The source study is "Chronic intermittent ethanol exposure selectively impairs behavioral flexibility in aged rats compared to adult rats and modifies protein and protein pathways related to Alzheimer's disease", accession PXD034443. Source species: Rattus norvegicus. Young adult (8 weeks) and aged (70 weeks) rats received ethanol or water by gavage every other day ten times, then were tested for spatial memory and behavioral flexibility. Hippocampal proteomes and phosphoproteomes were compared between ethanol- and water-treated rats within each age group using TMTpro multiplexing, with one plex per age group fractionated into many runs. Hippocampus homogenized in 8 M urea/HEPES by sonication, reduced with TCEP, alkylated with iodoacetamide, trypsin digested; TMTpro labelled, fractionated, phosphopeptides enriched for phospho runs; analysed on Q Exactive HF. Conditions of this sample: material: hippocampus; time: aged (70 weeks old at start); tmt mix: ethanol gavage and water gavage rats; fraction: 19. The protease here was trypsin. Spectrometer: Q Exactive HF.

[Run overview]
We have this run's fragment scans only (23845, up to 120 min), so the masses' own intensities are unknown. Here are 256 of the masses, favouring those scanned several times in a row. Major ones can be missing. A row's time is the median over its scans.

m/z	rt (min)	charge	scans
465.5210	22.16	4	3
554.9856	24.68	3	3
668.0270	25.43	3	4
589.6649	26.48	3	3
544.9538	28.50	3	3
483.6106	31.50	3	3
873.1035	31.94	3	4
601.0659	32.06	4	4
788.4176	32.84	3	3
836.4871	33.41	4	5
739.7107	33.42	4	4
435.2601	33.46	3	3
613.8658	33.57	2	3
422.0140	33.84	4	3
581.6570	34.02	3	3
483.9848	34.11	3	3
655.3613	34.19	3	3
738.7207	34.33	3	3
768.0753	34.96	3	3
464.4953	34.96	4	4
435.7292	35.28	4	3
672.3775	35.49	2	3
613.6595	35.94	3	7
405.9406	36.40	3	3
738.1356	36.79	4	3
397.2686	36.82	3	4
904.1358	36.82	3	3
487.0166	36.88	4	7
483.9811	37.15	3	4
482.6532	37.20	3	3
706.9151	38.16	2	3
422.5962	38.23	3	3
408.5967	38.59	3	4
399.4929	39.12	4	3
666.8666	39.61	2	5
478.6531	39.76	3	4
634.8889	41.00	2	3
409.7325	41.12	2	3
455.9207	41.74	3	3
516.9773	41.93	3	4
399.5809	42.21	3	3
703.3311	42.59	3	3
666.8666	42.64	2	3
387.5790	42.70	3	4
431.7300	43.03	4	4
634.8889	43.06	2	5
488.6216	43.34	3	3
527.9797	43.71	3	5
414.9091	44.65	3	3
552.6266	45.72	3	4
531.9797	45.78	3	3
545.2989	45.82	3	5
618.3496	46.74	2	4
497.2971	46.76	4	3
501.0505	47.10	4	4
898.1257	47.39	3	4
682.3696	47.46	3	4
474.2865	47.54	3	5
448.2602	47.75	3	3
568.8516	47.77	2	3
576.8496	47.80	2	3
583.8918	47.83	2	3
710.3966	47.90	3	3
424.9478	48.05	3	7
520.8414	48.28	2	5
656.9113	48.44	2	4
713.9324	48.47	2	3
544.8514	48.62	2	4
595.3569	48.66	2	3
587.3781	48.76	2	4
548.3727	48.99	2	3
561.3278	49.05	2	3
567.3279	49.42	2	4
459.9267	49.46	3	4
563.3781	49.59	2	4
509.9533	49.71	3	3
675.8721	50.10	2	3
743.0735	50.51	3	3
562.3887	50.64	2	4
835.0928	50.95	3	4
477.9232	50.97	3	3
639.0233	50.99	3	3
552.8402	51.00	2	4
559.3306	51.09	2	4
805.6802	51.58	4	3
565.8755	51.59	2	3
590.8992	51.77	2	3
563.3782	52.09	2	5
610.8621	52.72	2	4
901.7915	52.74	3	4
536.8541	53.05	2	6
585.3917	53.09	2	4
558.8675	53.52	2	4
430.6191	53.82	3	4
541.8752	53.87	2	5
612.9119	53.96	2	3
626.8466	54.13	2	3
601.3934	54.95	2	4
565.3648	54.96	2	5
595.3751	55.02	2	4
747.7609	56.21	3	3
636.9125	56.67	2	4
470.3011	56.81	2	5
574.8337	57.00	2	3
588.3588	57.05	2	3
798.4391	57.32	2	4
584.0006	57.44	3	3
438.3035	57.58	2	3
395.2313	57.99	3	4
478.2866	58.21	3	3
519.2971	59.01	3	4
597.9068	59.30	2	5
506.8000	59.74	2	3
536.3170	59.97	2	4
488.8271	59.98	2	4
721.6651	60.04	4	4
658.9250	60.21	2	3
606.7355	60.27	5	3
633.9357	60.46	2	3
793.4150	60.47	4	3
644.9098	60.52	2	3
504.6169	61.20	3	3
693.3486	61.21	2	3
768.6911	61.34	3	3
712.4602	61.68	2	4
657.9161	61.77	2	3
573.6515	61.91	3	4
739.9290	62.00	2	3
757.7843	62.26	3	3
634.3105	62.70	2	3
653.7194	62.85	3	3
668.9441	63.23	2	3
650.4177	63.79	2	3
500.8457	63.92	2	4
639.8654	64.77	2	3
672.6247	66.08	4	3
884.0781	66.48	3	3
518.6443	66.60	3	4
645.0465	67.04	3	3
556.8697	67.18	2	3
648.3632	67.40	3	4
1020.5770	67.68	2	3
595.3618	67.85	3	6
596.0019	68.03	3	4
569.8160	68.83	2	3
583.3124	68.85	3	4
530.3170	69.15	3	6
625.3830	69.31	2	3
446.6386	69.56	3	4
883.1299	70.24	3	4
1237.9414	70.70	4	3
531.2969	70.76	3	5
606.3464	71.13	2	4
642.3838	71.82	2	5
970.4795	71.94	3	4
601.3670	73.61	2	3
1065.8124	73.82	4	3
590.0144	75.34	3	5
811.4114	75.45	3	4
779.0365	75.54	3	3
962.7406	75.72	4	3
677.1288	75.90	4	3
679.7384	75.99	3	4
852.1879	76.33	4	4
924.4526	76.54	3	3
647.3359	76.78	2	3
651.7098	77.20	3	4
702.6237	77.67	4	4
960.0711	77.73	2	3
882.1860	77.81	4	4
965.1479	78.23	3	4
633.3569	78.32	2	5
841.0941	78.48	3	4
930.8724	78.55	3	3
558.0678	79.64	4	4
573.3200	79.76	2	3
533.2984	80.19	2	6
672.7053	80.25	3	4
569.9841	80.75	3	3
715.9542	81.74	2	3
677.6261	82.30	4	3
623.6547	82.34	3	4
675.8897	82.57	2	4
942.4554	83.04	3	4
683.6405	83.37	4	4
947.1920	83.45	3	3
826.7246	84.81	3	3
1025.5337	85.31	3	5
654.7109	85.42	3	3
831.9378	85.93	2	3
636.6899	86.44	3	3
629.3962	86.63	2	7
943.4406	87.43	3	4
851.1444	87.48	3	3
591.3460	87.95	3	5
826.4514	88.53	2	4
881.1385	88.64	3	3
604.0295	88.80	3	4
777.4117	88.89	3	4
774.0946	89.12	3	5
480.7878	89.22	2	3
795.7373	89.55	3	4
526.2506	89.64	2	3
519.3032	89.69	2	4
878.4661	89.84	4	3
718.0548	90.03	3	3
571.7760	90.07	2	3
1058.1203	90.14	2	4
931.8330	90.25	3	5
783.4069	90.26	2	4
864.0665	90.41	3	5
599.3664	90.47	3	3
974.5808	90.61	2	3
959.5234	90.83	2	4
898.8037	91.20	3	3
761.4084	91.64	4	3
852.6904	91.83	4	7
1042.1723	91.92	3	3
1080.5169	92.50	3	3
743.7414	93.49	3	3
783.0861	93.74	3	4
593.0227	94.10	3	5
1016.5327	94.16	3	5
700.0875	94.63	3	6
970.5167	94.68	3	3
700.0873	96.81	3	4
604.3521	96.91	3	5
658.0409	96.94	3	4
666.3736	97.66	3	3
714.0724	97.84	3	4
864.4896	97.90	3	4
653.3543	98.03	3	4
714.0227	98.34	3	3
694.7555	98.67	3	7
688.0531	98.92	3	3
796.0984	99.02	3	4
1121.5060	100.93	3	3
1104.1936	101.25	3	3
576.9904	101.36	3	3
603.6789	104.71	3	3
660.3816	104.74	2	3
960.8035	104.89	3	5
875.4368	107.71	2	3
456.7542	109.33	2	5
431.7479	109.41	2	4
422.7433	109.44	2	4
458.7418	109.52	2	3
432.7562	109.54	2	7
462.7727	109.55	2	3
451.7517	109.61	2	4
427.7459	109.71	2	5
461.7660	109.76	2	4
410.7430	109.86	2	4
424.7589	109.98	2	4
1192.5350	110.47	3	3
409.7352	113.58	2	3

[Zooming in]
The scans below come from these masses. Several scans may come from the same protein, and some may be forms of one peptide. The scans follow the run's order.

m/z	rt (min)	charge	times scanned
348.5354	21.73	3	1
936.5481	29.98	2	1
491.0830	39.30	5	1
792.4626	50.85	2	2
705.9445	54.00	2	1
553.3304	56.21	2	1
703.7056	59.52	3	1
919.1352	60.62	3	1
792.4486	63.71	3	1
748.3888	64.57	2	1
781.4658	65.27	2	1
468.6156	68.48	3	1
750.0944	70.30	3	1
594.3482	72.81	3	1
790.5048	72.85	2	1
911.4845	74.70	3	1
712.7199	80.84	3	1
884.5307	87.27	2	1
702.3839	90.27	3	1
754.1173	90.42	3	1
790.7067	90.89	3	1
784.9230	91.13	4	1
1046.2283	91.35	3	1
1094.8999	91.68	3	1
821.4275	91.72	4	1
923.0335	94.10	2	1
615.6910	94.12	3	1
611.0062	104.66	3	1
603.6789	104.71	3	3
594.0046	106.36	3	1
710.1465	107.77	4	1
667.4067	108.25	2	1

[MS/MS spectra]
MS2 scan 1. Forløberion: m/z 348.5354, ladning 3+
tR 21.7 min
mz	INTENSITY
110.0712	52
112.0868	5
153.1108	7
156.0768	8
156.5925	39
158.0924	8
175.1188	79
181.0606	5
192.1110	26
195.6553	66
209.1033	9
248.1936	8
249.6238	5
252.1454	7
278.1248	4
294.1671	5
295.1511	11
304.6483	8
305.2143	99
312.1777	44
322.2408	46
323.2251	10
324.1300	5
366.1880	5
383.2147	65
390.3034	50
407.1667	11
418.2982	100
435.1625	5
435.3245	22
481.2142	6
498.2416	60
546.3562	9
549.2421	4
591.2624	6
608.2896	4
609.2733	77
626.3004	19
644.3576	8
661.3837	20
Ranking:
* [TMTpro]-IGADAHR: 70%
* [TMTpro]-IGDAAHR: 5%
The order of two neighbouring residues is in doubt.
Peak assignments for the first candidate: 110.0712 H immonium, 112.0868 R-NH3 immonium, 156.5925 y2 2+, 158.0924 y1-NH3, 175.1188 y1, 192.1110 y3 2+, 209.1033 AH internal, 249.6238 y4 2+, 294.1671 y2-H2O, 295.1511 y2-NH3, 304.6483 y6-H2O 2+, 305.2143 cleaved tag, 312.1777 y2, 324.1300 DAH internal, 366.1880 y3-NH3, 383.2147 y3, 390.3034 a1, 418.2982 b1, 481.2142 y4-NH3, 498.2416 y4, 546.3562 b3, 608.2896 y6-H2O, 609.2733 y6-NH3, 626.3004 y6, 661.3837 b4

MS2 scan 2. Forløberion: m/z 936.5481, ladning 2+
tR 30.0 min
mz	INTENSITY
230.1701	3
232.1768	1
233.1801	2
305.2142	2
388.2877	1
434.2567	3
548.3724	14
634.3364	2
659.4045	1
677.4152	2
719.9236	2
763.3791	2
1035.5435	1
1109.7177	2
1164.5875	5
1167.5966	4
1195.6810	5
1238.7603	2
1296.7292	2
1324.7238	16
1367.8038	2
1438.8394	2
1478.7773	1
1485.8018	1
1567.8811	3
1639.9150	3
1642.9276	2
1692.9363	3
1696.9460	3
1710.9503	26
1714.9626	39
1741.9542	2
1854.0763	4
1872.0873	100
Ranking:
* [TMTpro]-EAEEK[TMTpro]EPK[TMTpro]: 99%
Source protein: Golgi apparatus protein 1 (Glg1, Q62638)
Peak assignments: 305.2142 cleaved tag, 434.2567 b1, 548.3724 y2, 634.3364 b3, 659.4045 y3-H2O, 677.4152 y3, 719.9236 y7 2+, 763.3791 b4, 1109.7177 y4, 1195.6810 b5, 1238.7603 y5, 1296.7292 a6, 1324.7238 b6, 1367.8038 y6, 1438.8394 y7, 1872.0873 precursor

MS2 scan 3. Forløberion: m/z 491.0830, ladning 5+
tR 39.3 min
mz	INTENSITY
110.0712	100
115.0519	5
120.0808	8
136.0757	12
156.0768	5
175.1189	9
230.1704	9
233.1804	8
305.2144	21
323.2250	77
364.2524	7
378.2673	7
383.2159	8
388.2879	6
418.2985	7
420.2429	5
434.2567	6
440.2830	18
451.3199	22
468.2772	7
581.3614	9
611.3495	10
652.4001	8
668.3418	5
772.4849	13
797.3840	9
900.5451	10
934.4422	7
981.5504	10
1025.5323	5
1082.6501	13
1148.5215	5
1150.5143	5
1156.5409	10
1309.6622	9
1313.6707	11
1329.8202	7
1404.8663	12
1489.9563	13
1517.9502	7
Ranking: no reliable match

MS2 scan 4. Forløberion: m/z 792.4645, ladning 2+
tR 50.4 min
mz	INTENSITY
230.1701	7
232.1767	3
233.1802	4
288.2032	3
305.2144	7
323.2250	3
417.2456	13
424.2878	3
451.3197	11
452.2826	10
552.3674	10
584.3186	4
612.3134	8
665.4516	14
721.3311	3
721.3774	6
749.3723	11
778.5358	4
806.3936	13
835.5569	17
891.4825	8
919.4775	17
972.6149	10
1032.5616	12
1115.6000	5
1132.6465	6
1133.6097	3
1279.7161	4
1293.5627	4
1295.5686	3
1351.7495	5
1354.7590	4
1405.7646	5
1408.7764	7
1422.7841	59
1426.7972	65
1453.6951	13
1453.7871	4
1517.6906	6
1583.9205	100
Ranking:
* [TMTpro]-FC[Carbamidomethyl]HGILTK[TMTpro]: 99%
Source protein: Golgi apparatus protein 1 (Glg1, Q62638)
Peak assignments: 305.2144 cleaved tag, 424.2878 a1, 451.3197 y1, 452.2826 b1, 552.3674 y2, 584.3186 a2, 612.3134 b2, 665.4516 y3, 721.3774 a3, 749.3723 b3, 778.5358 y4, 806.3936 b4, 835.5569 y5, 891.4825 a5, 919.4775 b5, 972.6149 y6, 1032.5616 b6, 1115.6000 b7-H2O, 1132.6465 y7, 1133.6097 b7, 1583.9205 precursor

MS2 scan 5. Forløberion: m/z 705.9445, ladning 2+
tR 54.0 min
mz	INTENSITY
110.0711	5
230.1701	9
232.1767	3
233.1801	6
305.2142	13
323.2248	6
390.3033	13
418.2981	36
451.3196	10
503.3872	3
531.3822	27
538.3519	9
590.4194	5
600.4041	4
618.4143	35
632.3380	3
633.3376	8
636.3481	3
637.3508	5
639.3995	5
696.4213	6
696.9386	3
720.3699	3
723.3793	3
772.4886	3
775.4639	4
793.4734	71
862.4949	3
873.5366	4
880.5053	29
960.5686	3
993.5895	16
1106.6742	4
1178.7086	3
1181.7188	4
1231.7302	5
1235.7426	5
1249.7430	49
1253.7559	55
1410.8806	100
Ranking:
* [TMTpro]-LLSPGTSK[TMTpro]: 99%
Source protein: Intersectin-1 (Itsn1, Q9WVE9)
Peak assignments: 305.2142 cleaved tag, 390.3033 a1, 418.2981 b1, 451.3196 y1, 503.3872 a2, 531.3822 b2, 538.3519 y2, 590.4194 a3, 600.4041 b3-H2O, 618.4143 b3, 639.3995 y3, 696.4213 y4, 696.9386 precursor-H2O 2+, 772.4886 b5, 775.4639 y5-H2O, 793.4734 y5, 862.4949 y6-H2O, 873.5366 b6, 880.5053 y6, 960.5686 b7, 993.5895 y7, 1410.8806 precursor

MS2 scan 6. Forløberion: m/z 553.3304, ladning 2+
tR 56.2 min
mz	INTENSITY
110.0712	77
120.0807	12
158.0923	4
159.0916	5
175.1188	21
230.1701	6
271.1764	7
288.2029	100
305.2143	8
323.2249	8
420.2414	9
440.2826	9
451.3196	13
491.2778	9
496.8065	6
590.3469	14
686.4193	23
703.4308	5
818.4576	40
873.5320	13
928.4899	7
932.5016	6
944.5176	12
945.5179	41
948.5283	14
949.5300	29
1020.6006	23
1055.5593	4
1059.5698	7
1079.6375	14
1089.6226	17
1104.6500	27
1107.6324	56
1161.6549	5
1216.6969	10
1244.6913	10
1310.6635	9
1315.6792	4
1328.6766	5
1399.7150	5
Ranking:
* [TMTpro]-DAVLDLR: 99%
Source protein: TAP binding protein (Tapbp, A0ABK0LGP5)
Peak assignments: 158.0923 y1-NH3, 175.1188 y1, 271.1764 y2-NH3, 288.2029 y2, 305.2143 cleaved tag, 420.2414 b1, 491.2778 b2, 590.3469 b3, 686.4193 y6, 703.4308 b4, 818.4576 b5

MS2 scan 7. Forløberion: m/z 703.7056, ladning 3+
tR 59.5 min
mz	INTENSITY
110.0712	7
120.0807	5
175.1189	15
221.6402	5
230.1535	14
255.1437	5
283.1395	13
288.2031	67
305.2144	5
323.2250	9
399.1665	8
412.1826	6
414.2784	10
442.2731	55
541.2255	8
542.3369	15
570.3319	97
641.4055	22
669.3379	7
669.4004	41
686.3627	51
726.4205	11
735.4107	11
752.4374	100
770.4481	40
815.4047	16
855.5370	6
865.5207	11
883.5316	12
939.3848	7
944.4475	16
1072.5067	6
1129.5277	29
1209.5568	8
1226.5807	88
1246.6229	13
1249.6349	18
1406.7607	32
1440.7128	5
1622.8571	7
Ranking:
* [TMTpro]-HQVTLPGQEEPWDIR: 99%
Source protein: Ubiquitin-related modifier 1 (Urm1, A0ABK0M1J9)
Peak assignments: 110.0712 H immonium, 175.1189 y1, 221.6402 b1 2+, 283.1395 PGQ internal, 288.2031 y2, 305.2144 cleaved tag, 399.1665 PWD internal, 412.1826 PGQE internal, 414.2784 a1, 442.2731 b1, 541.2255 PGQEE internal, 542.3369 a2, 570.3319 b2, 641.4055 a3, 669.3379 y5-NH3, 669.4004 b3, 686.3627 y5, 752.4374 b4-H2O, 770.4481 b4, 815.4047 y6, 855.5370 a5, 865.5207 b5-H2O, 883.5316 b5, 944.4475 y7, 1072.5067 y8, 1129.5277 y9, 1209.5568 y10-NH3, 1226.5807 y10, 1440.7128 y12

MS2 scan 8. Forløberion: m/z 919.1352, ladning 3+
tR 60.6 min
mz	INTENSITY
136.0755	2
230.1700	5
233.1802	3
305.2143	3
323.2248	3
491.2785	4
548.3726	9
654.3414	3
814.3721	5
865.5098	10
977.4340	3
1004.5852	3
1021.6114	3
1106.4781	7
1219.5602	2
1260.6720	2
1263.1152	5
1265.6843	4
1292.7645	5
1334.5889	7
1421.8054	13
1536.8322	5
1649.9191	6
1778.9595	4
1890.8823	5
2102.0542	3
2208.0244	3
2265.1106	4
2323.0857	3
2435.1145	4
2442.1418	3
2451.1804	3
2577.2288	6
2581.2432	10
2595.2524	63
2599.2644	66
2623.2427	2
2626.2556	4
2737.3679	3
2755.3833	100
Ranking:
* [TMTpro]-GEYC[Carbamidomethyl]YELDETAVRPGYPK[TMTpro]: 99%
Source protein: Aa1018 (Vtn, Q7TQ11)
Peak assignments: 136.0755 Y immonium, 305.2143 cleaved tag, 491.2785 b2, 548.3726 y2, 654.3414 b3, 814.3721 b4, 865.5098 y5, 977.4340 b5, 1004.5852 y6-NH3, 1021.6114 y6, 1106.4781 b6, 1219.5602 b7, 1292.7645 y9, 1334.5889 b8, 1421.8054 y10, 1536.8322 y11, 1649.9191 y12, 1778.9595 y13, 1890.8823 b13, 2102.0542 y15, 2208.0244 b16, 2265.1106 y16, 2755.3833 precursor

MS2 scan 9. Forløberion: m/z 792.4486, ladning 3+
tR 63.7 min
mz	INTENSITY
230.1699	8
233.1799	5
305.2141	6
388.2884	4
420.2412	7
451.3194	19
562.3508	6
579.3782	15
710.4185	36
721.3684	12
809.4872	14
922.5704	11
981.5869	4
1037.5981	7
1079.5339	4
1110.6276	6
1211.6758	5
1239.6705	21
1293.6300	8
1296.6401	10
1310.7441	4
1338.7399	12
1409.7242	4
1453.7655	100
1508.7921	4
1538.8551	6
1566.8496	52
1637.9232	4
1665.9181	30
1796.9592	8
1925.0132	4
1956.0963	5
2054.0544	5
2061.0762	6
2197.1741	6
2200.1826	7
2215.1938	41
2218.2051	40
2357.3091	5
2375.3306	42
Ranking:
* [TMTpro]-DK[TMTpro]EEEVDLVMQK[TMTpro]: 99%
Source protein: Serine/threonine-protein kinase MRCK alpha (Cdc42bpa, O54874)
Peak assignments: 305.2141 cleaved tag, 420.2412 b1, 451.3194 y1, 562.3508 y2-NH3, 579.3782 y2, 710.4185 y3, 809.4872 y4, 922.5704 y5, 981.5869 b3, 1037.5981 y6, 1110.6276 b4, 1211.6758 a5, 1239.6705 b5, 1310.7441 a6, 1338.7399 b6, 1453.7655 b7, 1538.8551 a8, 1566.8496 b8, 1637.9232 a9, 1665.9181 b9, 1796.9592 b10, 1925.0132 b11, 1956.0963 y11, 2375.3306 precursor

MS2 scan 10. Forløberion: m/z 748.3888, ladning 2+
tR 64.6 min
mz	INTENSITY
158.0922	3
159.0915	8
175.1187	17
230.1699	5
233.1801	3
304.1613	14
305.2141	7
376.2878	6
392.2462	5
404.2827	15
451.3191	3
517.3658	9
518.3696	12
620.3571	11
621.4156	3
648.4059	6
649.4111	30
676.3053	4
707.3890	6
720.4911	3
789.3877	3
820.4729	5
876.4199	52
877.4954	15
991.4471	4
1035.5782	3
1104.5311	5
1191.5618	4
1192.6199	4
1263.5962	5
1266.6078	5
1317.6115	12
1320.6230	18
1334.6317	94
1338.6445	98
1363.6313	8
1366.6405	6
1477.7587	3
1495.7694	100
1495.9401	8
Ranking:
* [TMTpro]-SLDSLGWEER: 99%
Source protein: 4'-phosphopantetheine phosphatase (Pank4, G3V7T3)
Peak assignments: 158.0922 y1-NH3, 159.0915 W immonium, 175.1187 y1, 304.1613 y2, 305.2141 cleaved tag, 392.2462 b1, 620.3571 b3, 676.3053 y5, 707.3890 b4, 789.3877 y6, 820.4729 b5, 876.4199 y7, 877.4954 b6, 991.4471 y8, 1104.5311 y9, 1192.6199 b8, 1495.7694 precursor

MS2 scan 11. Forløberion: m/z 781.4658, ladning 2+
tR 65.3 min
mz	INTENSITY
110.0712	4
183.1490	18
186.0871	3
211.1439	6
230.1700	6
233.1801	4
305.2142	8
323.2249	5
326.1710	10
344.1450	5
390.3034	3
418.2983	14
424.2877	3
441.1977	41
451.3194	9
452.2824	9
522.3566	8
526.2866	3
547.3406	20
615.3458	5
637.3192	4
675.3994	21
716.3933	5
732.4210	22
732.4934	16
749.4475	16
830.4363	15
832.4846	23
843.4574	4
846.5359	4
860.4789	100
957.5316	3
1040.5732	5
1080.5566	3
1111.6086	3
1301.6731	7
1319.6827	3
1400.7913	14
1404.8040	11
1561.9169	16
Ranking:
* [TMTpro]-FYTNPIAK[TMTpro]: 99%
Source protein: Nuclear pore complex protein Nup98-Nup96 (Nup98, P49793)
Peak assignments: 305.2142 cleaved tag, 424.2877 a1, 451.3194 y1, 452.2824 b1, 522.3566 y2, 615.3458 b2, 716.3933 b3, 732.4934 y4, 830.4363 b4, 846.5359 y5, 1040.5732 b6, 1111.6086 b7, 1561.9169 precursor

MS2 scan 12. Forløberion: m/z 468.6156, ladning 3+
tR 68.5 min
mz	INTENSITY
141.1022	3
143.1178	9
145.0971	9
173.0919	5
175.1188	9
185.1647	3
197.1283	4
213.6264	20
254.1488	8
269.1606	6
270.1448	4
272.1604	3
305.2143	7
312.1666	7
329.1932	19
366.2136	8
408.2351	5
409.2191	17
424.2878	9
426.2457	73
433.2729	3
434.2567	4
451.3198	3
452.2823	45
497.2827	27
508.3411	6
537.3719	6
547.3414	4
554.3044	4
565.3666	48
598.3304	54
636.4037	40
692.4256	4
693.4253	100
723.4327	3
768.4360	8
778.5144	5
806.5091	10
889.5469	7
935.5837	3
Ranking:
* [TMTpro]-FIAGITAPPGR: 99%
Source protein: Succinate--CoA ligase [ADP/GDP-forming] subunit alpha, mitochondrial (Suclg1, P13086)
Peak assignments: 145.0971 TA-CO internal, 173.0919 TA internal, 175.1188 y1, 213.6264 y4 2+, 254.1488 GIT-H2O internal, 270.1448 TAP internal, 272.1604 GIT internal, 305.2143 cleaved tag, 312.1666 y3-NH3, 329.1932 y3, 408.2351 y4-H2O, 409.2191 y4-NH3, 424.2878 a1, 426.2457 y4, 452.2823 b1, 497.2827 y5, 537.3719 a2, 565.3666 b2, 598.3304 y6, 636.4037 b3, 693.4253 b4, 768.4360 y8, 778.5144 a5, 806.5091 b5, 889.5469 b6-H2O

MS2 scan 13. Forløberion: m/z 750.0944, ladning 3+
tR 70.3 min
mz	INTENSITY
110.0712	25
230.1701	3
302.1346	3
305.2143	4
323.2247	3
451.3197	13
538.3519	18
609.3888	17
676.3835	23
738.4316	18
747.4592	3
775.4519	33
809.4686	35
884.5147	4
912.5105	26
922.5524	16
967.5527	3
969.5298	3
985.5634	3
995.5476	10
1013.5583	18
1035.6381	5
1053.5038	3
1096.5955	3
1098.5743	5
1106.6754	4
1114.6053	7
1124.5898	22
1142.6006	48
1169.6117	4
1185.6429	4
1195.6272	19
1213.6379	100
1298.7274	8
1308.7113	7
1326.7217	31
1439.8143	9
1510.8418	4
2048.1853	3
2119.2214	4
Ranking:
* [TMTpro]-ELEVHTEALIAEASK[TMTpro]: 99%
Source protein: Serine/threonine-protein kinase MRCK alpha (Cdc42bpa, O54874)
Peak assignments: 110.0712 H immonium, 302.1346 TEA internal, 305.2143 cleaved tag, 451.3197 y1, 538.3519 y2, 609.3888 y3, 676.3835 b3, 738.4316 y4, 747.4592 a4, 775.4519 b4, 809.4686 y5, 884.5147 a5, 912.5105 b5, 922.5524 y6, 985.5634 a6, 995.5476 b6-H2O, 1013.5583 b6, 1035.6381 y7, 1106.6754 y8, 1114.6053 a7, 1124.5898 b7-H2O, 1142.6006 b7, 1185.6429 a8, 1195.6272 b8-H2O, 1213.6379 b8, 1298.7274 a9, 1308.7113 b9-H2O, 1326.7217 b9, 1439.8143 b10, 1510.8418 b11

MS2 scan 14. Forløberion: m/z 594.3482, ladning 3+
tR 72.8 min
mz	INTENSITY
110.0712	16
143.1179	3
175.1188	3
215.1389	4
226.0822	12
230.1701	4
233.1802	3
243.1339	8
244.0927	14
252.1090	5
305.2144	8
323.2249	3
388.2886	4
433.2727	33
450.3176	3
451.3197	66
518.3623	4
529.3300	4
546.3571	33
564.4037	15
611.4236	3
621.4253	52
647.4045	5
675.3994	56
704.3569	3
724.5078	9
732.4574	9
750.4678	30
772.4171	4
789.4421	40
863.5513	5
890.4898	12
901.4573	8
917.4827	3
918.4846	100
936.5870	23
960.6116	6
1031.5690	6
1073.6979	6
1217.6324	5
Ranking:
* [TMTpro]-QLENELEGLK[TMTpro]: 99%
Source protein: Serine/threonine-protein kinase MRCK alpha (Cdc42bpa, O54874)
Peak assignments: 215.1389 LE-CO internal, 226.0822 EN-H2O internal, 243.1339 LE internal, 244.0927 EN internal, 305.2144 cleaved tag, 433.2727 b1, 451.3197 y1, 518.3623 a2, 529.3300 b2-NH3, 546.3571 b2, 564.4037 y2, 621.4253 y3, 647.4045 a3, 675.3994 b3, 732.4574 y4-H2O, 750.4678 y4, 772.4171 b4-NH3, 789.4421 b4, 863.5513 y5, 890.4898 a5, 901.4573 b5-NH3, 918.4846 b5, 1031.5690 b6, 1217.6324 b8

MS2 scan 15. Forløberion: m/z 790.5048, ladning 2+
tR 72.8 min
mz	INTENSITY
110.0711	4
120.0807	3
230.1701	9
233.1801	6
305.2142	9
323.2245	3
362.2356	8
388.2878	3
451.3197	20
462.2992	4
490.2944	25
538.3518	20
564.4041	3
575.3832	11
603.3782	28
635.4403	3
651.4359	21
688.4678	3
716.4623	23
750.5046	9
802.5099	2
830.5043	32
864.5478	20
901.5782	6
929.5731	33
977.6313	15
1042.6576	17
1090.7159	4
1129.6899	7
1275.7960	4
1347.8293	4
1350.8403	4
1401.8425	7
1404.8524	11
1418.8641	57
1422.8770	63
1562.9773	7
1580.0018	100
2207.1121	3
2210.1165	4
Ranking:
* [TMTpro]-GQIINVLSK[TMTpro]: 99%
Source protein: Intersectin-1 (Itsn1, Q9WVE9)
Peak assignments: 305.2142 cleaved tag, 362.2356 b1, 451.3197 y1, 462.2992 a2, 490.2944 b2, 538.3518 y2, 575.3832 a3, 603.3782 b3, 651.4359 y3, 688.4678 a4, 716.4623 b4, 750.5046 y4, 802.5099 a5, 830.5043 b5, 864.5478 y5, 901.5782 a6, 929.5731 b6, 977.6313 y6, 1042.6576 b7, 1090.7159 y7, 1129.6899 b8, 1580.0018 precursor

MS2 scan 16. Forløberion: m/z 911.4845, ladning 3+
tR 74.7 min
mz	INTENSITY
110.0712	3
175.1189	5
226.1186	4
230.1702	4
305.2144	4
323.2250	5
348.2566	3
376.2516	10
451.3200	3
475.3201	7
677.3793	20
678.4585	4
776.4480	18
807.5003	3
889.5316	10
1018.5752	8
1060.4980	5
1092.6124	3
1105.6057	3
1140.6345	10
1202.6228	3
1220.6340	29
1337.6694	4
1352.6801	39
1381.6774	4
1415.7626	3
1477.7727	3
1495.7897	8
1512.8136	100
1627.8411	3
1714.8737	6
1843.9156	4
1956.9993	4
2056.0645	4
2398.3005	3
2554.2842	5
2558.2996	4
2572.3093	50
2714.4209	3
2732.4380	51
Ranking:
* [TMTpro]-AVSDVLESDPQFGFEEAK[TMTpro]R: 99%
Source protein: 4'-phosphopantetheine phosphatase (Pank4, G3V7T3)
Peak assignments: 175.1189 y1, 226.1186 PQ internal, 305.2144 cleaved tag, 348.2566 a1, 376.2516 b1, 475.3201 b2, 677.3793 b4, 678.4585 y3, 776.4480 b5, 807.5003 y4, 889.5316 b6, 1018.5752 b7, 1105.6057 b8, 1140.6345 y7, 1202.6228 b9-H2O, 1220.6340 b9, 1415.7626 y9, 1495.7897 y10-NH3, 1512.8136 y10, 1627.8411 y11, 1714.8737 y12, 1843.9156 y13, 1956.9993 y14, 2056.0645 y15, 2732.4380 precursor

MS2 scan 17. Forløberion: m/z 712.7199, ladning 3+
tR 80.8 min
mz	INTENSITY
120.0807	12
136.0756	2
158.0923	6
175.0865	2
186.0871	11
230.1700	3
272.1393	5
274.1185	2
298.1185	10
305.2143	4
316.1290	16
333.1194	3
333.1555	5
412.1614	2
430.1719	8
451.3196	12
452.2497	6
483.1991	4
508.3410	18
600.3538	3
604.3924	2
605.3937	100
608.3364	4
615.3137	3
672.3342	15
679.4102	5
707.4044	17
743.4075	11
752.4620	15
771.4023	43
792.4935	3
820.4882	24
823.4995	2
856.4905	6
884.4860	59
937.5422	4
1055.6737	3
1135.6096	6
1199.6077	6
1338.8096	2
Ranking:
* [TMTpro]-M[Oxidation]YGVLPW[Dioxidation]NAFPGK[TMTpro]: 90%
Source protein: Myelin proteolipid protein (Plp1, P60203)
Peak assignments: 120.0807 F immonium, 136.0756 Y immonium, 158.0923 NA-CO internal, 186.0871 NA internal, 305.2143 cleaved tag, 316.1290 PW[Dioxidation] internal, 333.1194 W[Dioxidation]N internal, 333.1555 NAF internal, 430.1719 PW[Dioxidation]N internal, 451.3196 y1, 452.2497 b1, 508.3410 y2, 605.3937 y3, 608.3364 b3-CH4SO, 615.3137 b2, 672.3342 b3, 707.4044 b4-CH4SO, 743.4075 a4, 752.4620 y4, 771.4023 b4, 820.4882 b5-CH4SO, 823.4995 y5, 856.4905 a5, 884.4860 b5, 937.5422 y6, 1135.6096 b7-CH4SO, 1199.6077 b7

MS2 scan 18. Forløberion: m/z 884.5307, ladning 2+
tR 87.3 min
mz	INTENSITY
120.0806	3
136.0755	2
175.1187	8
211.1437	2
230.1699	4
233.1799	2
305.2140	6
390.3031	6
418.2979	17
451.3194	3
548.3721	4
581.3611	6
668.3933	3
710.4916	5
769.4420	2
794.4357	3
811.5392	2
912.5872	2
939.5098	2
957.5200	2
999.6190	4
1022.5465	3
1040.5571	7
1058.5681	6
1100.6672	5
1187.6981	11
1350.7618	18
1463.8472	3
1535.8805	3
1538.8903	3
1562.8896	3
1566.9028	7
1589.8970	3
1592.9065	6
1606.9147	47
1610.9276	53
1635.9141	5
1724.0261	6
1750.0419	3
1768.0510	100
Ranking:
* [TMTpro]-LYSTSTTPLVLLR: 99%
Source protein: Ubiquinone biosynthesis monooxygenase COQ6, mitochondrial (Coq6, Q68FU7)
Peak assignments: 136.0755 Y immonium, 175.1187 y1, 305.2140 cleaved tag, 390.3031 a1, 418.2979 b1, 581.3611 b2, 668.3933 b3, 710.4916 y6, 769.4420 b4, 811.5392 y7, 912.5872 y8, 939.5098 b6-H2O, 957.5200 b6, 999.6190 y9, 1040.5571 b7-H2O, 1058.5681 b7, 1100.6672 y10, 1187.6981 y11, 1350.7618 y12, 1768.0510 precursor

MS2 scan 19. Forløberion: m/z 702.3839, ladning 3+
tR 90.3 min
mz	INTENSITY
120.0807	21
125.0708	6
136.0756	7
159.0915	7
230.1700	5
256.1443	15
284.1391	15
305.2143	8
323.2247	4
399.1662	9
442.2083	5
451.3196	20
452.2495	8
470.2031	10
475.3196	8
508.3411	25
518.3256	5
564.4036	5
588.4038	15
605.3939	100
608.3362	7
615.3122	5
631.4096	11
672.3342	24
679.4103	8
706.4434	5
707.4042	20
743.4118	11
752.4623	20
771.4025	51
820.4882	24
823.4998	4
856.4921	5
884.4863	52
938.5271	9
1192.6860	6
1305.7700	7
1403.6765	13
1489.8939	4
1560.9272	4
Against scan 17, this peptide measures about 31.01 Da lighter. The peaks in common include that scan's b3, b4, b5, y1, y2, y3, y4 and y5.
Ranking:
* [TMTpro]-M[Oxidation]YGVLPWN[Deamidated]AFPGK[TMTpro]: 99%
Source protein: Myelin proteolipid protein (Plp1, P60203)
Peak assignments: 120.0807 F immonium, 136.0756 Y immonium, 159.0915 W immonium, 256.1443 PW-CO internal, 284.1391 PW internal, 305.2143 cleaved tag, 399.1662 PWN[Deamidated] internal, 451.3196 y1, 452.2495 b1, 470.2031 PWN[Deamidated]A internal, 508.3411 y2, 605.3939 y3, 608.3362 b3-CH4SO, 615.3122 b2, 672.3342 b3, 707.4042 b4-CH4SO, 743.4118 a4, 752.4623 y4, 771.4025 b4, 820.4882 b5-CH4SO, 823.4998 y5, 856.4921 a5, 884.4863 b5, 938.5271 y6

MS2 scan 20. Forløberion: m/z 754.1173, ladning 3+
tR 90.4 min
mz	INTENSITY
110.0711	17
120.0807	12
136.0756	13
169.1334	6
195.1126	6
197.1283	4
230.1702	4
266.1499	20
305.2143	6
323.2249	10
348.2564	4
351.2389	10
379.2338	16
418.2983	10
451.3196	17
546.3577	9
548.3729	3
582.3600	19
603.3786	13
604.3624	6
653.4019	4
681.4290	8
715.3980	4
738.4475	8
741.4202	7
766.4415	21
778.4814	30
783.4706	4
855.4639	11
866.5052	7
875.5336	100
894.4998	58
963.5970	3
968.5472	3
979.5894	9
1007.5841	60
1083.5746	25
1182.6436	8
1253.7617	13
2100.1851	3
Ranking:
* [TMTpro]-LQGYQLPPALPPVMK[TMTpro]: 99%
Source protein: Intersectin-1 (Itsn1, Q9WVE9)
Peak assignments: 136.0756 Y immonium, 169.1334 PV-CO internal, 195.1126 PP internal, 197.1283 PV internal, 266.1499 PPA internal, 305.2143 cleaved tag, 379.2338 LPPA internal, 418.2983 b1, 451.3196 y1, 546.3577 b2, 582.3600 y2, 603.3786 b3, 681.4290 y3, 738.4475 a4, 766.4415 b4, 778.4814 y4, 866.5052 a5, 875.5336 y5, 894.4998 b5, 979.5894 a6, 1007.5841 b6, 1253.7617 y9

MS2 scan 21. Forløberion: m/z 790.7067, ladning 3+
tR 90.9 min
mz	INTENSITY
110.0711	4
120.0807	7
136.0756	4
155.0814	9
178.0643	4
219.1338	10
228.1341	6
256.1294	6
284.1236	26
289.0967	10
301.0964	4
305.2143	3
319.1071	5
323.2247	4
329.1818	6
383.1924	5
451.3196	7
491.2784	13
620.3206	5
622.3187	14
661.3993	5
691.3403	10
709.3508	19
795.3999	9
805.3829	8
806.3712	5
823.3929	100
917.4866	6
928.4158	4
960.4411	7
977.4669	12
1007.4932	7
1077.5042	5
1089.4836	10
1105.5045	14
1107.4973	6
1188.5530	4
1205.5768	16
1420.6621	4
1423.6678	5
Ranking:
* [TMTpro]-GEMSNPGEVC[Carbamidomethyl]SALNLC[Carbamidomethyl]QSL: 90%
Source protein: Prosaposin (Psap, P10960)
Peak assignments: 155.0814 PG internal, 219.1338 y2, 228.1341 LN internal, 284.1236 PGE internal, 289.0967 C[Carbamidomethyl]Q internal, 301.0964 C[Carbamidomethyl]SA-H2O internal, 305.2143 cleaved tag, 319.1071 C[Carbamidomethyl]SA internal, 329.1818 y3-H2O, 383.1924 PGEV internal, 491.2784 b2, 622.3187 b3, 691.3403 b4-H2O, 709.3508 b4, 795.3999 a5, 805.3829 b5-H2O, 806.3712 b5-NH3, 823.3929 b5, 960.4411 b7-NH3, 977.4669 b7, 1089.4836 b8-NH3, 1188.5530 b9-NH3, 1205.5768 b9

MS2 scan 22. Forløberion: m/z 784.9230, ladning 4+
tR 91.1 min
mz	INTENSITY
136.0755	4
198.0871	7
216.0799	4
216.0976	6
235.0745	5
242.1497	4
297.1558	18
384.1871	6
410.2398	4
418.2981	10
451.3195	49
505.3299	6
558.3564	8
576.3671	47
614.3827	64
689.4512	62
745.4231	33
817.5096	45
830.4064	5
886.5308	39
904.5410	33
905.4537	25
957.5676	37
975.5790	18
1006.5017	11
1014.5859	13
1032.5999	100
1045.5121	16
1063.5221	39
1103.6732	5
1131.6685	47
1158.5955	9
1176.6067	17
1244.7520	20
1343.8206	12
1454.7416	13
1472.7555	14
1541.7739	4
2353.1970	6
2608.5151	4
Ranking:
* [TMTpro]-ISALQSAGVIVSM[Oxidation]SPAQLGTC[Carbamidomethyl]MYK[TMTpro]: 99%
Source protein: Succinate--CoA ligase [ADP/GDP-forming] subunit alpha, mitochondrial (Suclg1, P13086)
Peak assignments: 136.0755 Y immonium, 198.0871 QS-H2O internal, 216.0976 QS internal, 235.0745 SM[Oxidation] internal, 242.1497 LQ internal, 297.1558 PAQ internal, 384.1871 SPAQ internal, 410.2398 PAQL internal, 418.2981 b1, 451.3195 y1, 505.3299 b2, 558.3564 b3-H2O, 576.3671 b3, 614.3827 y2, 689.4512 b4, 745.4231 y3, 817.5096 b5, 886.5308 b6-H2O, 904.5410 b6, 905.4537 y4, 957.5676 b7-H2O, 975.5790 b7, 1006.5017 y5, 1014.5859 b8-H2O, 1032.5999 b8, 1045.5121 y6-H2O, 1063.5221 y6, 1103.6732 a9, 1131.6685 b9, 1158.5955 y7-H2O, 1176.6067 y7, 1244.7520 b10, 1343.8206 b11, 1454.7416 y10-H2O, 1472.7555 y10, 1541.7739 y11-H2O

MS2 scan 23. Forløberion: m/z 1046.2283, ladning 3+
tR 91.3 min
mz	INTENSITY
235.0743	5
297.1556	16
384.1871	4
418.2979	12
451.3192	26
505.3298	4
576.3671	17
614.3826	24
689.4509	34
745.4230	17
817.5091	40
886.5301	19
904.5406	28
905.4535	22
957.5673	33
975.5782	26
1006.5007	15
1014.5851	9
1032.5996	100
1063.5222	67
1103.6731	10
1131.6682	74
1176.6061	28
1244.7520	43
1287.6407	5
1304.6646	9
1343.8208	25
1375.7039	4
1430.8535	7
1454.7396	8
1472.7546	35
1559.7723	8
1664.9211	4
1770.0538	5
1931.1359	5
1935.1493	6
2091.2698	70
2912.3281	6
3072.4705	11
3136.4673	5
Same neutral mass as scan 22, in a different charge state and at about the same time. Recurring here: scan 22's y1, y2, y3, y4, y5, y6, y7 and y10.
Ranking:
* [TMTpro]-ISALQSAGVIVSM[Oxidation]SPAQLGTC[Carbamidomethyl]MYK[TMTpro]: 99%
Source protein: Succinate--CoA ligase [ADP/GDP-forming] subunit alpha, mitochondrial (Suclg1, P13086)
Peak assignments: 235.0743 SM[Oxidation] internal, 297.1556 PAQ internal, 384.1871 SPAQ internal, 418.2979 b1, 451.3192 y1, 505.3298 b2, 576.3671 b3, 614.3826 y2, 689.4509 b4, 745.4230 y3, 817.5091 b5, 886.5301 b6-H2O, 904.5406 b6, 905.4535 y4, 957.5673 b7-H2O, 975.5782 b7, 1006.5007 y5, 1014.5851 b8-H2O, 1032.5996 b8, 1063.5222 y6, 1103.6731 a9, 1131.6682 b9, 1176.6061 y7, 1244.7520 b10, 1287.6407 y8-NH3, 1304.6646 y8, 1343.8208 b11, 1375.7039 y9, 1430.8535 b12, 1454.7396 y10-H2O, 1472.7546 y10, 1559.7723 y11, 1664.9211 b14

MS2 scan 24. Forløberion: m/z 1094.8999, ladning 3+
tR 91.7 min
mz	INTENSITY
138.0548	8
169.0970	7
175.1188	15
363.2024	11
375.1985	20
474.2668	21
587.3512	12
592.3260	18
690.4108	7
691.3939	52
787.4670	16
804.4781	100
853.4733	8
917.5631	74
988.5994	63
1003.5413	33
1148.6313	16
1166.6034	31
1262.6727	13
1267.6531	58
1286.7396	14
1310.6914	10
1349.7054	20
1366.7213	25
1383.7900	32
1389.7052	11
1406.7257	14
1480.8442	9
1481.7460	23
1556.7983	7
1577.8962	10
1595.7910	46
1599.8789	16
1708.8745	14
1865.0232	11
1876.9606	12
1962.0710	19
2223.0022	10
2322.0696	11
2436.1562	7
Ranking:
* [TMTpro]-GTEVILAC[Carbamidomethyl]NSGPALNDVTYSESLIVAER: 99%
Source protein: 4'-phosphopantetheine phosphatase (Pank4, G3V7T3)
Peak assignments: 169.0970 PA internal, 175.1188 y1, 375.1985 y3, 474.2668 y4, 587.3512 y5, 592.3260 b3, 691.3939 b4, 787.4670 y7, 804.4781 b5, 917.5631 b6, 988.5994 b7, 1003.5413 y9, 1148.6313 b8, 1166.6034 y10, 1262.6727 b9, 1267.6531 y11, 1349.7054 b10, 1366.7213 y12, 1389.7052 b11-NH3, 1406.7257 b11, 1481.7460 y13, 1556.7983 b13-H2O, 1595.7910 y14, 1708.8745 y15, 1876.9606 y17

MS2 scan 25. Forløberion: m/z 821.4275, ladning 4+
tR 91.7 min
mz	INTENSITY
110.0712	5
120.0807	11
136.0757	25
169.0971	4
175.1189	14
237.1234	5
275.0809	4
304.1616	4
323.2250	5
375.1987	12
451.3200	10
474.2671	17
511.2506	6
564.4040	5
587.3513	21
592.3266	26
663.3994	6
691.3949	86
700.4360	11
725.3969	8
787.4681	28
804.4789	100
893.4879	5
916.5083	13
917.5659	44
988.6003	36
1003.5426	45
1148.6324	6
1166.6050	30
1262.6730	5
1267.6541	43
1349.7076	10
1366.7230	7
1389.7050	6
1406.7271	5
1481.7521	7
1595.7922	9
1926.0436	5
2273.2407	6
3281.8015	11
The same neutral mass as scan 24, at another charge and at about the same time. Recurring here: that scan's y5, y7, y9, y10, y11, y12, y13 and y14.
Ranking:
* [TMTpro]-GTEVILAC[Carbamidomethyl]NSGPALNDVTYSESLIVAER: 99%
Source protein: 4'-phosphopantetheine phosphatase (Pank4, G3V7T3)
Peak assignments: 136.0757 Y immonium, 169.0971 PA internal, 175.1189 y1, 275.0809 C[Carbamidomethyl]N internal, 304.1616 y2, 375.1987 y3, 474.2671 y4, 511.2506 PALND internal, 587.3513 y5, 592.3266 b3, 663.3994 a4, 691.3949 b4, 700.4360 y6, 787.4681 y7, 804.4789 b5, 916.5083 y8, 917.5659 b6, 988.6003 b7, 1003.5426 y9, 1148.6324 b8, 1166.6050 y10, 1262.6730 b9, 1267.6541 y11, 1349.7076 b10, 1366.7230 y12, 1389.7050 b11-NH3, 1406.7271 b11, 1481.7521 y13, 1595.7922 y14

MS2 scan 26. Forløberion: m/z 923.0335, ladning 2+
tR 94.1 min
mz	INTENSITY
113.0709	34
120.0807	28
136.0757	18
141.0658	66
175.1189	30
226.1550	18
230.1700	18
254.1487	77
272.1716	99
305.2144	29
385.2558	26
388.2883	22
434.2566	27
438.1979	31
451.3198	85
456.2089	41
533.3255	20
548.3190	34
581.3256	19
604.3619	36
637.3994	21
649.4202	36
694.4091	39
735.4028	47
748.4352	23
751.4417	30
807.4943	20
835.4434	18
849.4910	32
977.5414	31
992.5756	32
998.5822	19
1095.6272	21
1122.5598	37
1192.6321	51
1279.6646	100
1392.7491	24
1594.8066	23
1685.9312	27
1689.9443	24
Ranking:
* [TMTpro]-EVAMIFVNWK[TMTpro]: 99%
Source protein: Intersectin-1 (Itsn1, Q9WVE9)
Peak assignments: 120.0807 F immonium, 305.2144 cleaved tag, 434.2566 b1, 451.3198 y1, 533.3255 b2, 604.3619 b3, 637.3994 y2, 735.4028 b4, 751.4417 y3, 977.5414 b6-H2O

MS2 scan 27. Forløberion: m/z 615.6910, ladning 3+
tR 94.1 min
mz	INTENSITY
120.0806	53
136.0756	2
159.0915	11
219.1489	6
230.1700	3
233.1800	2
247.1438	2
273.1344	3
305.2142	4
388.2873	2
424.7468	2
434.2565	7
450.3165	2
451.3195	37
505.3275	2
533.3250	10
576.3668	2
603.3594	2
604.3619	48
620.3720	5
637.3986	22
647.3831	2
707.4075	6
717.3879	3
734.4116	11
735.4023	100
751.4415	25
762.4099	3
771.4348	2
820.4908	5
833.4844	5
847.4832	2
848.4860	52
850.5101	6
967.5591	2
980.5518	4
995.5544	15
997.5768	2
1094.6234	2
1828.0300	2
The same neutral mass as scan 26, at another charge and at about the same time. Shared peaks include scan 26's b1, b2, b3, b4, y1, y2 and y3.
Ranking:
* [TMTpro]-EVAMIFVNWK[TMTpro]: 99%
Source protein: Intersectin-1 (Itsn1, Q9WVE9)
Peak assignments: 120.0806 F immonium, 159.0915 W immonium, 219.1489 FV-CO internal, 247.1438 FV internal, 305.2142 cleaved tag, 434.2565 b1, 451.3195 y1, 505.3275 a2, 533.3250 b2, 576.3668 a3, 604.3619 b3, 620.3720 y2-NH3, 637.3986 y2, 707.4075 a4, 717.3879 b4-H2O, 734.4116 y3-NH3, 735.4023 b4, 751.4415 y3, 820.4908 a5, 833.4844 y4-NH3, 848.4860 b5, 850.5101 y4, 967.5591 a6, 980.5518 y5-NH3, 995.5544 b6, 997.5768 y5, 1094.6234 b7

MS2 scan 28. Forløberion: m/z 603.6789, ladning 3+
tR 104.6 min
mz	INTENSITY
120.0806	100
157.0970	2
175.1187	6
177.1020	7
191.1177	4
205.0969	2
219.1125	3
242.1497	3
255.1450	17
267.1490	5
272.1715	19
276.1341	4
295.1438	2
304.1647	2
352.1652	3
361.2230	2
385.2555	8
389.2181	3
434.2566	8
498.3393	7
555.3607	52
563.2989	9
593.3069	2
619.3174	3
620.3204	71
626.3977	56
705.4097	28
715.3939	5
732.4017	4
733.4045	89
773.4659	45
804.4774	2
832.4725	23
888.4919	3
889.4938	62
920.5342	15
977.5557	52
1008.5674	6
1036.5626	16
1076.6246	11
Ranking:
* [TMTpro]-EEGIVGFFAGLIPR: 99%
Source protein: Mitochondrial carrier homolog 2 (Mtch2, A0A0G2K7P7)
Peak assignments: 120.0806 F immonium, 157.0970 VG internal, 175.1187 y1, 177.1020 GF-CO internal, 191.1177 FA-CO internal, 205.0969 GF internal, 219.1125 FA internal, 242.1497 AGL internal, 255.1450 y2-NH3, 267.1490 FF-CO internal, 272.1715 y2, 276.1341 FAG internal, 295.1438 FF internal, 304.1647 VGF internal, 352.1652 GFF internal, 385.2555 y3, 389.2181 FAGL internal, 434.2566 b1, 498.3393 y4, 555.3607 y5, 563.2989 b2, 620.3204 b3, 626.3977 y6, 705.4097 a4, 715.3939 b4-H2O, 733.4045 b4, 773.4659 y7, 804.4774 a5, 832.4725 b5, 889.4938 b6, 920.5342 y8, 977.5557 y9, 1008.5674 a7, 1036.5626 b7, 1076.6246 y10

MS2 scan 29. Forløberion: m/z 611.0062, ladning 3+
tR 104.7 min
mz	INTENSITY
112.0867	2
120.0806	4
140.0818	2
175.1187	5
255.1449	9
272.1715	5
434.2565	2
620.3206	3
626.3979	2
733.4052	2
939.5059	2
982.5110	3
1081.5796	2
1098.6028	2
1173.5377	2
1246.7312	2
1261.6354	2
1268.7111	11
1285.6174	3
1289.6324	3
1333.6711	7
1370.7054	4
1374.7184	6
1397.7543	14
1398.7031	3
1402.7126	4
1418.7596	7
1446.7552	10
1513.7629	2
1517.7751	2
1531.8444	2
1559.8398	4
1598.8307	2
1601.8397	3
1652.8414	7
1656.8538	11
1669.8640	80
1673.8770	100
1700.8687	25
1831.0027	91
Ranking: unassigned

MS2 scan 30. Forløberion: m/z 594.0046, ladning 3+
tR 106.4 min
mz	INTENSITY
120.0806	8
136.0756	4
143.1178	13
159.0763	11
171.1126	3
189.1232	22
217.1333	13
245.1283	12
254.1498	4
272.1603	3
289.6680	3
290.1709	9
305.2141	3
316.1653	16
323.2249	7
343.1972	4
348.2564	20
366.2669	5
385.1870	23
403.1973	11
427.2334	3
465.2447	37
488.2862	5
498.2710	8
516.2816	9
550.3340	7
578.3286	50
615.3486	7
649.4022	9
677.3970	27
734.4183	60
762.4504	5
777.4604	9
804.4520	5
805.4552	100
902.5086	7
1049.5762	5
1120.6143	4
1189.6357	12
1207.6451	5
Ranking:
* [TMTpro]-C[Carbamidomethyl]LVGAPFASLVATGL: 99%
Source protein: Myelin proteolipid protein (Plp1, P60203)
Peak assignments: 120.0806 F immonium, 159.0763 AS internal, 171.1126 y2-H2O, 189.1232 y2, 217.1333 PF-CO internal, 245.1283 PF internal, 272.1603 y3-H2O, 290.1709 y3, 305.2141 cleaved tag, 316.1653 APF internal, 343.1972 y4-H2O, 403.1973 PFAS internal, 465.2447 b1, 516.2816 PFASL internal, 550.3340 a2, 578.3286 b2, 615.3486 PFASLV internal, 649.4022 a3, 677.3970 b3, 734.4183 b4, 777.4604 a5, 805.4552 b5, 902.5086 b6, 1049.5762 b7, 1120.6143 b8, 1189.6357 b9-H2O, 1207.6451 b9

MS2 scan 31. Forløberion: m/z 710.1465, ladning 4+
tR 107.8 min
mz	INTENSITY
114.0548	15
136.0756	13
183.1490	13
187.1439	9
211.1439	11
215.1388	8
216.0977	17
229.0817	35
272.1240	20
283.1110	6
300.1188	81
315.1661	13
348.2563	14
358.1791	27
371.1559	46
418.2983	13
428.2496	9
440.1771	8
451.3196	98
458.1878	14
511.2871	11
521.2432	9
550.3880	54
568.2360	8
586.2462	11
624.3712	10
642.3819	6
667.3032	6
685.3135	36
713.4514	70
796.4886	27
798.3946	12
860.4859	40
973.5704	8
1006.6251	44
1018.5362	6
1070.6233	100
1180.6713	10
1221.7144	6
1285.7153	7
Ranking:
* [Acetyl]-ADAASQVLLGSGLTILSQPLM[Oxidation]YVK[TMTpro]: 99%
Source protein: Mitochondrial carrier homolog 2 (Mtch2, A0A0G2K7P7)
Peak assignments: 114.0548 b1, 136.0756 Y immonium, 183.1490 PL-CO internal, 187.1439 LT-CO internal, 211.1439 PL internal, 215.1388 LT internal, 216.0977 SQ internal, 229.0817 b2, 272.1240 a3, 300.1188 b3, 315.1661 SQV internal, 358.1791 PLM[Oxidation] internal, 371.1559 b4, 428.2496 SQVL internal, 440.1771 b5-H2O, 451.3196 y1, 458.1878 b5, 521.2432 PLM[Oxidation]Y internal, 550.3880 y2, 568.2360 b6-H2O, 586.2462 b6, 667.3032 b7-H2O, 685.3135 b7, 713.4514 y3, 796.4886 y4-CH4SO, 798.3946 b8, 860.4859 y4, 973.5704 y5, 1006.6251 y6-CH4SO, 1070.6233 y6, 1221.7144 y8-CH4SO, 1285.7153 y8

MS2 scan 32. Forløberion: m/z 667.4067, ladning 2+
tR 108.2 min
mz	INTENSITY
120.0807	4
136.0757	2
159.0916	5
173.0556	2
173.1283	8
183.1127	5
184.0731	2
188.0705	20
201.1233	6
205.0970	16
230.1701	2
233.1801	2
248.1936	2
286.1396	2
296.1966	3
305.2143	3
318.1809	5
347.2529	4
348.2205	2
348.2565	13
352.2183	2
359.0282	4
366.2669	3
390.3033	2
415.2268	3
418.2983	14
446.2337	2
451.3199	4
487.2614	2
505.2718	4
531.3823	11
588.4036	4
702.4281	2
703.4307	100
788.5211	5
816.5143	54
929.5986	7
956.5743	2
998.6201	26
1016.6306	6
Ranking:
* [TMTpro]-LLGDIISLW: 99%
Source protein: Mitochondrial carrier homolog 2 (Mtch2, A0A0G2K7P7)
Peak assignments: 159.0916 W immonium, 173.0556 GD internal, 173.1283 IS-CO internal, 183.1127 IS-H2O internal, 201.1233 IS internal, 205.0970 y1, 286.1396 LGD internal, 305.2143 cleaved tag, 318.1809 y2, 390.3033 a1, 418.2983 b1, 531.3823 b2, 588.4036 b3, 703.4307 b4, 788.5211 a5, 816.5143 b5, 929.5986 b6, 998.6201 b7-H2O, 1016.6306 b7

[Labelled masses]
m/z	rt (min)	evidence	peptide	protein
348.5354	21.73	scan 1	[TMTpro]-IGADAHR (uncertain)	-
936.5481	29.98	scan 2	[TMTpro]-EAEEK[TMTpro]EPK[TMTpro]	Glg1
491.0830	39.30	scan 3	unknown	-
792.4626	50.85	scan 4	[TMTpro]-FC[Carbamidomethyl]HGILTK[TMTpro]	Glg1
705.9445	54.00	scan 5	[TMTpro]-LLSPGTSK[TMTpro]	Itsn1
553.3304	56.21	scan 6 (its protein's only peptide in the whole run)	[TMTpro]-DAVLDLR	Tapbp (rests on one peptide)
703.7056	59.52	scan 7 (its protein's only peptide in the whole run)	[TMTpro]-HQVTLPGQEEPWDIR	Urm1 (rests on one peptide)
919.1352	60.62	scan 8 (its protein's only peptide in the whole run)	[TMTpro]-GEYC[Carbamidomethyl]YELDETAVRPGYPK[TMTpro]	Vtn (rests on one peptide)
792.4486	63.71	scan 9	[TMTpro]-DK[TMTpro]EEEVDLVMQK[TMTpro]	Cdc42bpa
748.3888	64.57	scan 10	[TMTpro]-SLDSLGWEER	Pank4
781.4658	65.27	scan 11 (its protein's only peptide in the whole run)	[TMTpro]-FYTNPIAK[TMTpro]	Nup98 (rests on one peptide)
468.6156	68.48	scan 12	[TMTpro]-FIAGITAPPGR	Suclg1
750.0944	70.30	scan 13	[TMTpro]-ELEVHTEALIAEASK[TMTpro]	Cdc42bpa
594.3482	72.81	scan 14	[TMTpro]-QLENELEGLK[TMTpro]	Cdc42bpa
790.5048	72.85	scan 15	[TMTpro]-GQIINVLSK[TMTpro]	Itsn1
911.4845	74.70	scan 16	[TMTpro]-AVSDVLESDPQFGFEEAK[TMTpro]R	Pank4
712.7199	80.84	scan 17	[TMTpro]-M[Oxidation]YGVLPW[Dioxidation]NAFPGK[TMTpro]	Plp1
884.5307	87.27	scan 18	[TMTpro]-LYSTSTTPLVLLR	Coq6
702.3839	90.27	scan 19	[TMTpro]-M[Oxidation]YGVLPWN[Deamidated]AFPGK[TMTpro]	Plp1
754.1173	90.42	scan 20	[TMTpro]-LQGYQLPPALPPVMK[TMTpro]	Itsn1
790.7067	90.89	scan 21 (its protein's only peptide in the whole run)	[TMTpro]-GEMSNPGEVC[Carbamidomethyl]SALNLC[Carbamidomethyl]QSL	Psap (rests on one peptide)
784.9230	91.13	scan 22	[TMTpro]-ISALQSAGVIVSM[Oxidation]SPAQLGTC[Carbamidomethyl]MYK[TMTpro]	Suclg1
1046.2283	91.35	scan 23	[TMTpro]-ISALQSAGVIVSM[Oxidation]SPAQLGTC[Carbamidomethyl]MYK[TMTpro]	Suclg1
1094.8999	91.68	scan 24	[TMTpro]-GTEVILAC[Carbamidomethyl]NSGPALNDVTYSESLIVAER	Pank4
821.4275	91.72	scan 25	[TMTpro]-GTEVILAC[Carbamidomethyl]NSGPALNDVTYSESLIVAER	Pank4
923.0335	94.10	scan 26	[TMTpro]-EVAMIFVNWK[TMTpro]	Itsn1
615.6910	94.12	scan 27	[TMTpro]-EVAMIFVNWK[TMTpro]	Itsn1
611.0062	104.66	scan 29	unknown	-
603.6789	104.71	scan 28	[TMTpro]-EEGIVGFFAGLIPR	Mtch2
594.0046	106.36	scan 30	[TMTpro]-C[Carbamidomethyl]LVGAPFASLVATGL	Plp1
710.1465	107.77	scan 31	[Acetyl]-ADAASQVLLGSGLTILSQPLM[Oxidation]YVK[TMTpro]	Mtch2
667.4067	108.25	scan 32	[TMTpro]-LLGDIISLW	Mtch2

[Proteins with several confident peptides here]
- Scans 2 and 4: 2 peptides of Golgi apparatus protein 1 (Glg1, Q62638). These scans cover residues 269-276 and 941-948 of its 1171 residues.
- Scans 5, 15, 20, 26 and 27: 4 peptides of Intersectin-1 (Itsn1, Q9WVE9). These scans cover residues 89-103, 1127-1134, 1171-1179 and 1269-1278 of its 1713 residues.
- Scans 9, 13 and 14: 3 peptides of Serine/threonine-protein kinase MRCK alpha (Cdc42bpa, O54874). These scans cover residues 602-613, 630-644 and 658-667 of its 1732 residues.
- Scans 10, 16, 24 and 25: 3 peptides of 4'-phosphopantetheine phosphatase (Pank4, G3V7T3). These scans cover residues 544-553, 573-591 and 644-671 of its 773 residues.
- Scans 12, 22 and 23: 2 peptides of Succinate--CoA ligase [ADP/GDP-forming] subunit alpha, mitochondrial (Suclg1, P13086). These scans cover residues 285-295 and 315-338 of its 346 residues.
- Scans 17, 19 and 30: 2 peptides of Myelin proteolipid protein (Plp1, P60203). These scans cover residues 10-24 and 206-218 of its 277 residues.
- Scans 28, 31 and 32: 3 peptides of Mitochondrial carrier homolog 2 (Mtch2, A0A0G2K7P7). These scans cover residues 2-25 and 163-185 of its 294 residues.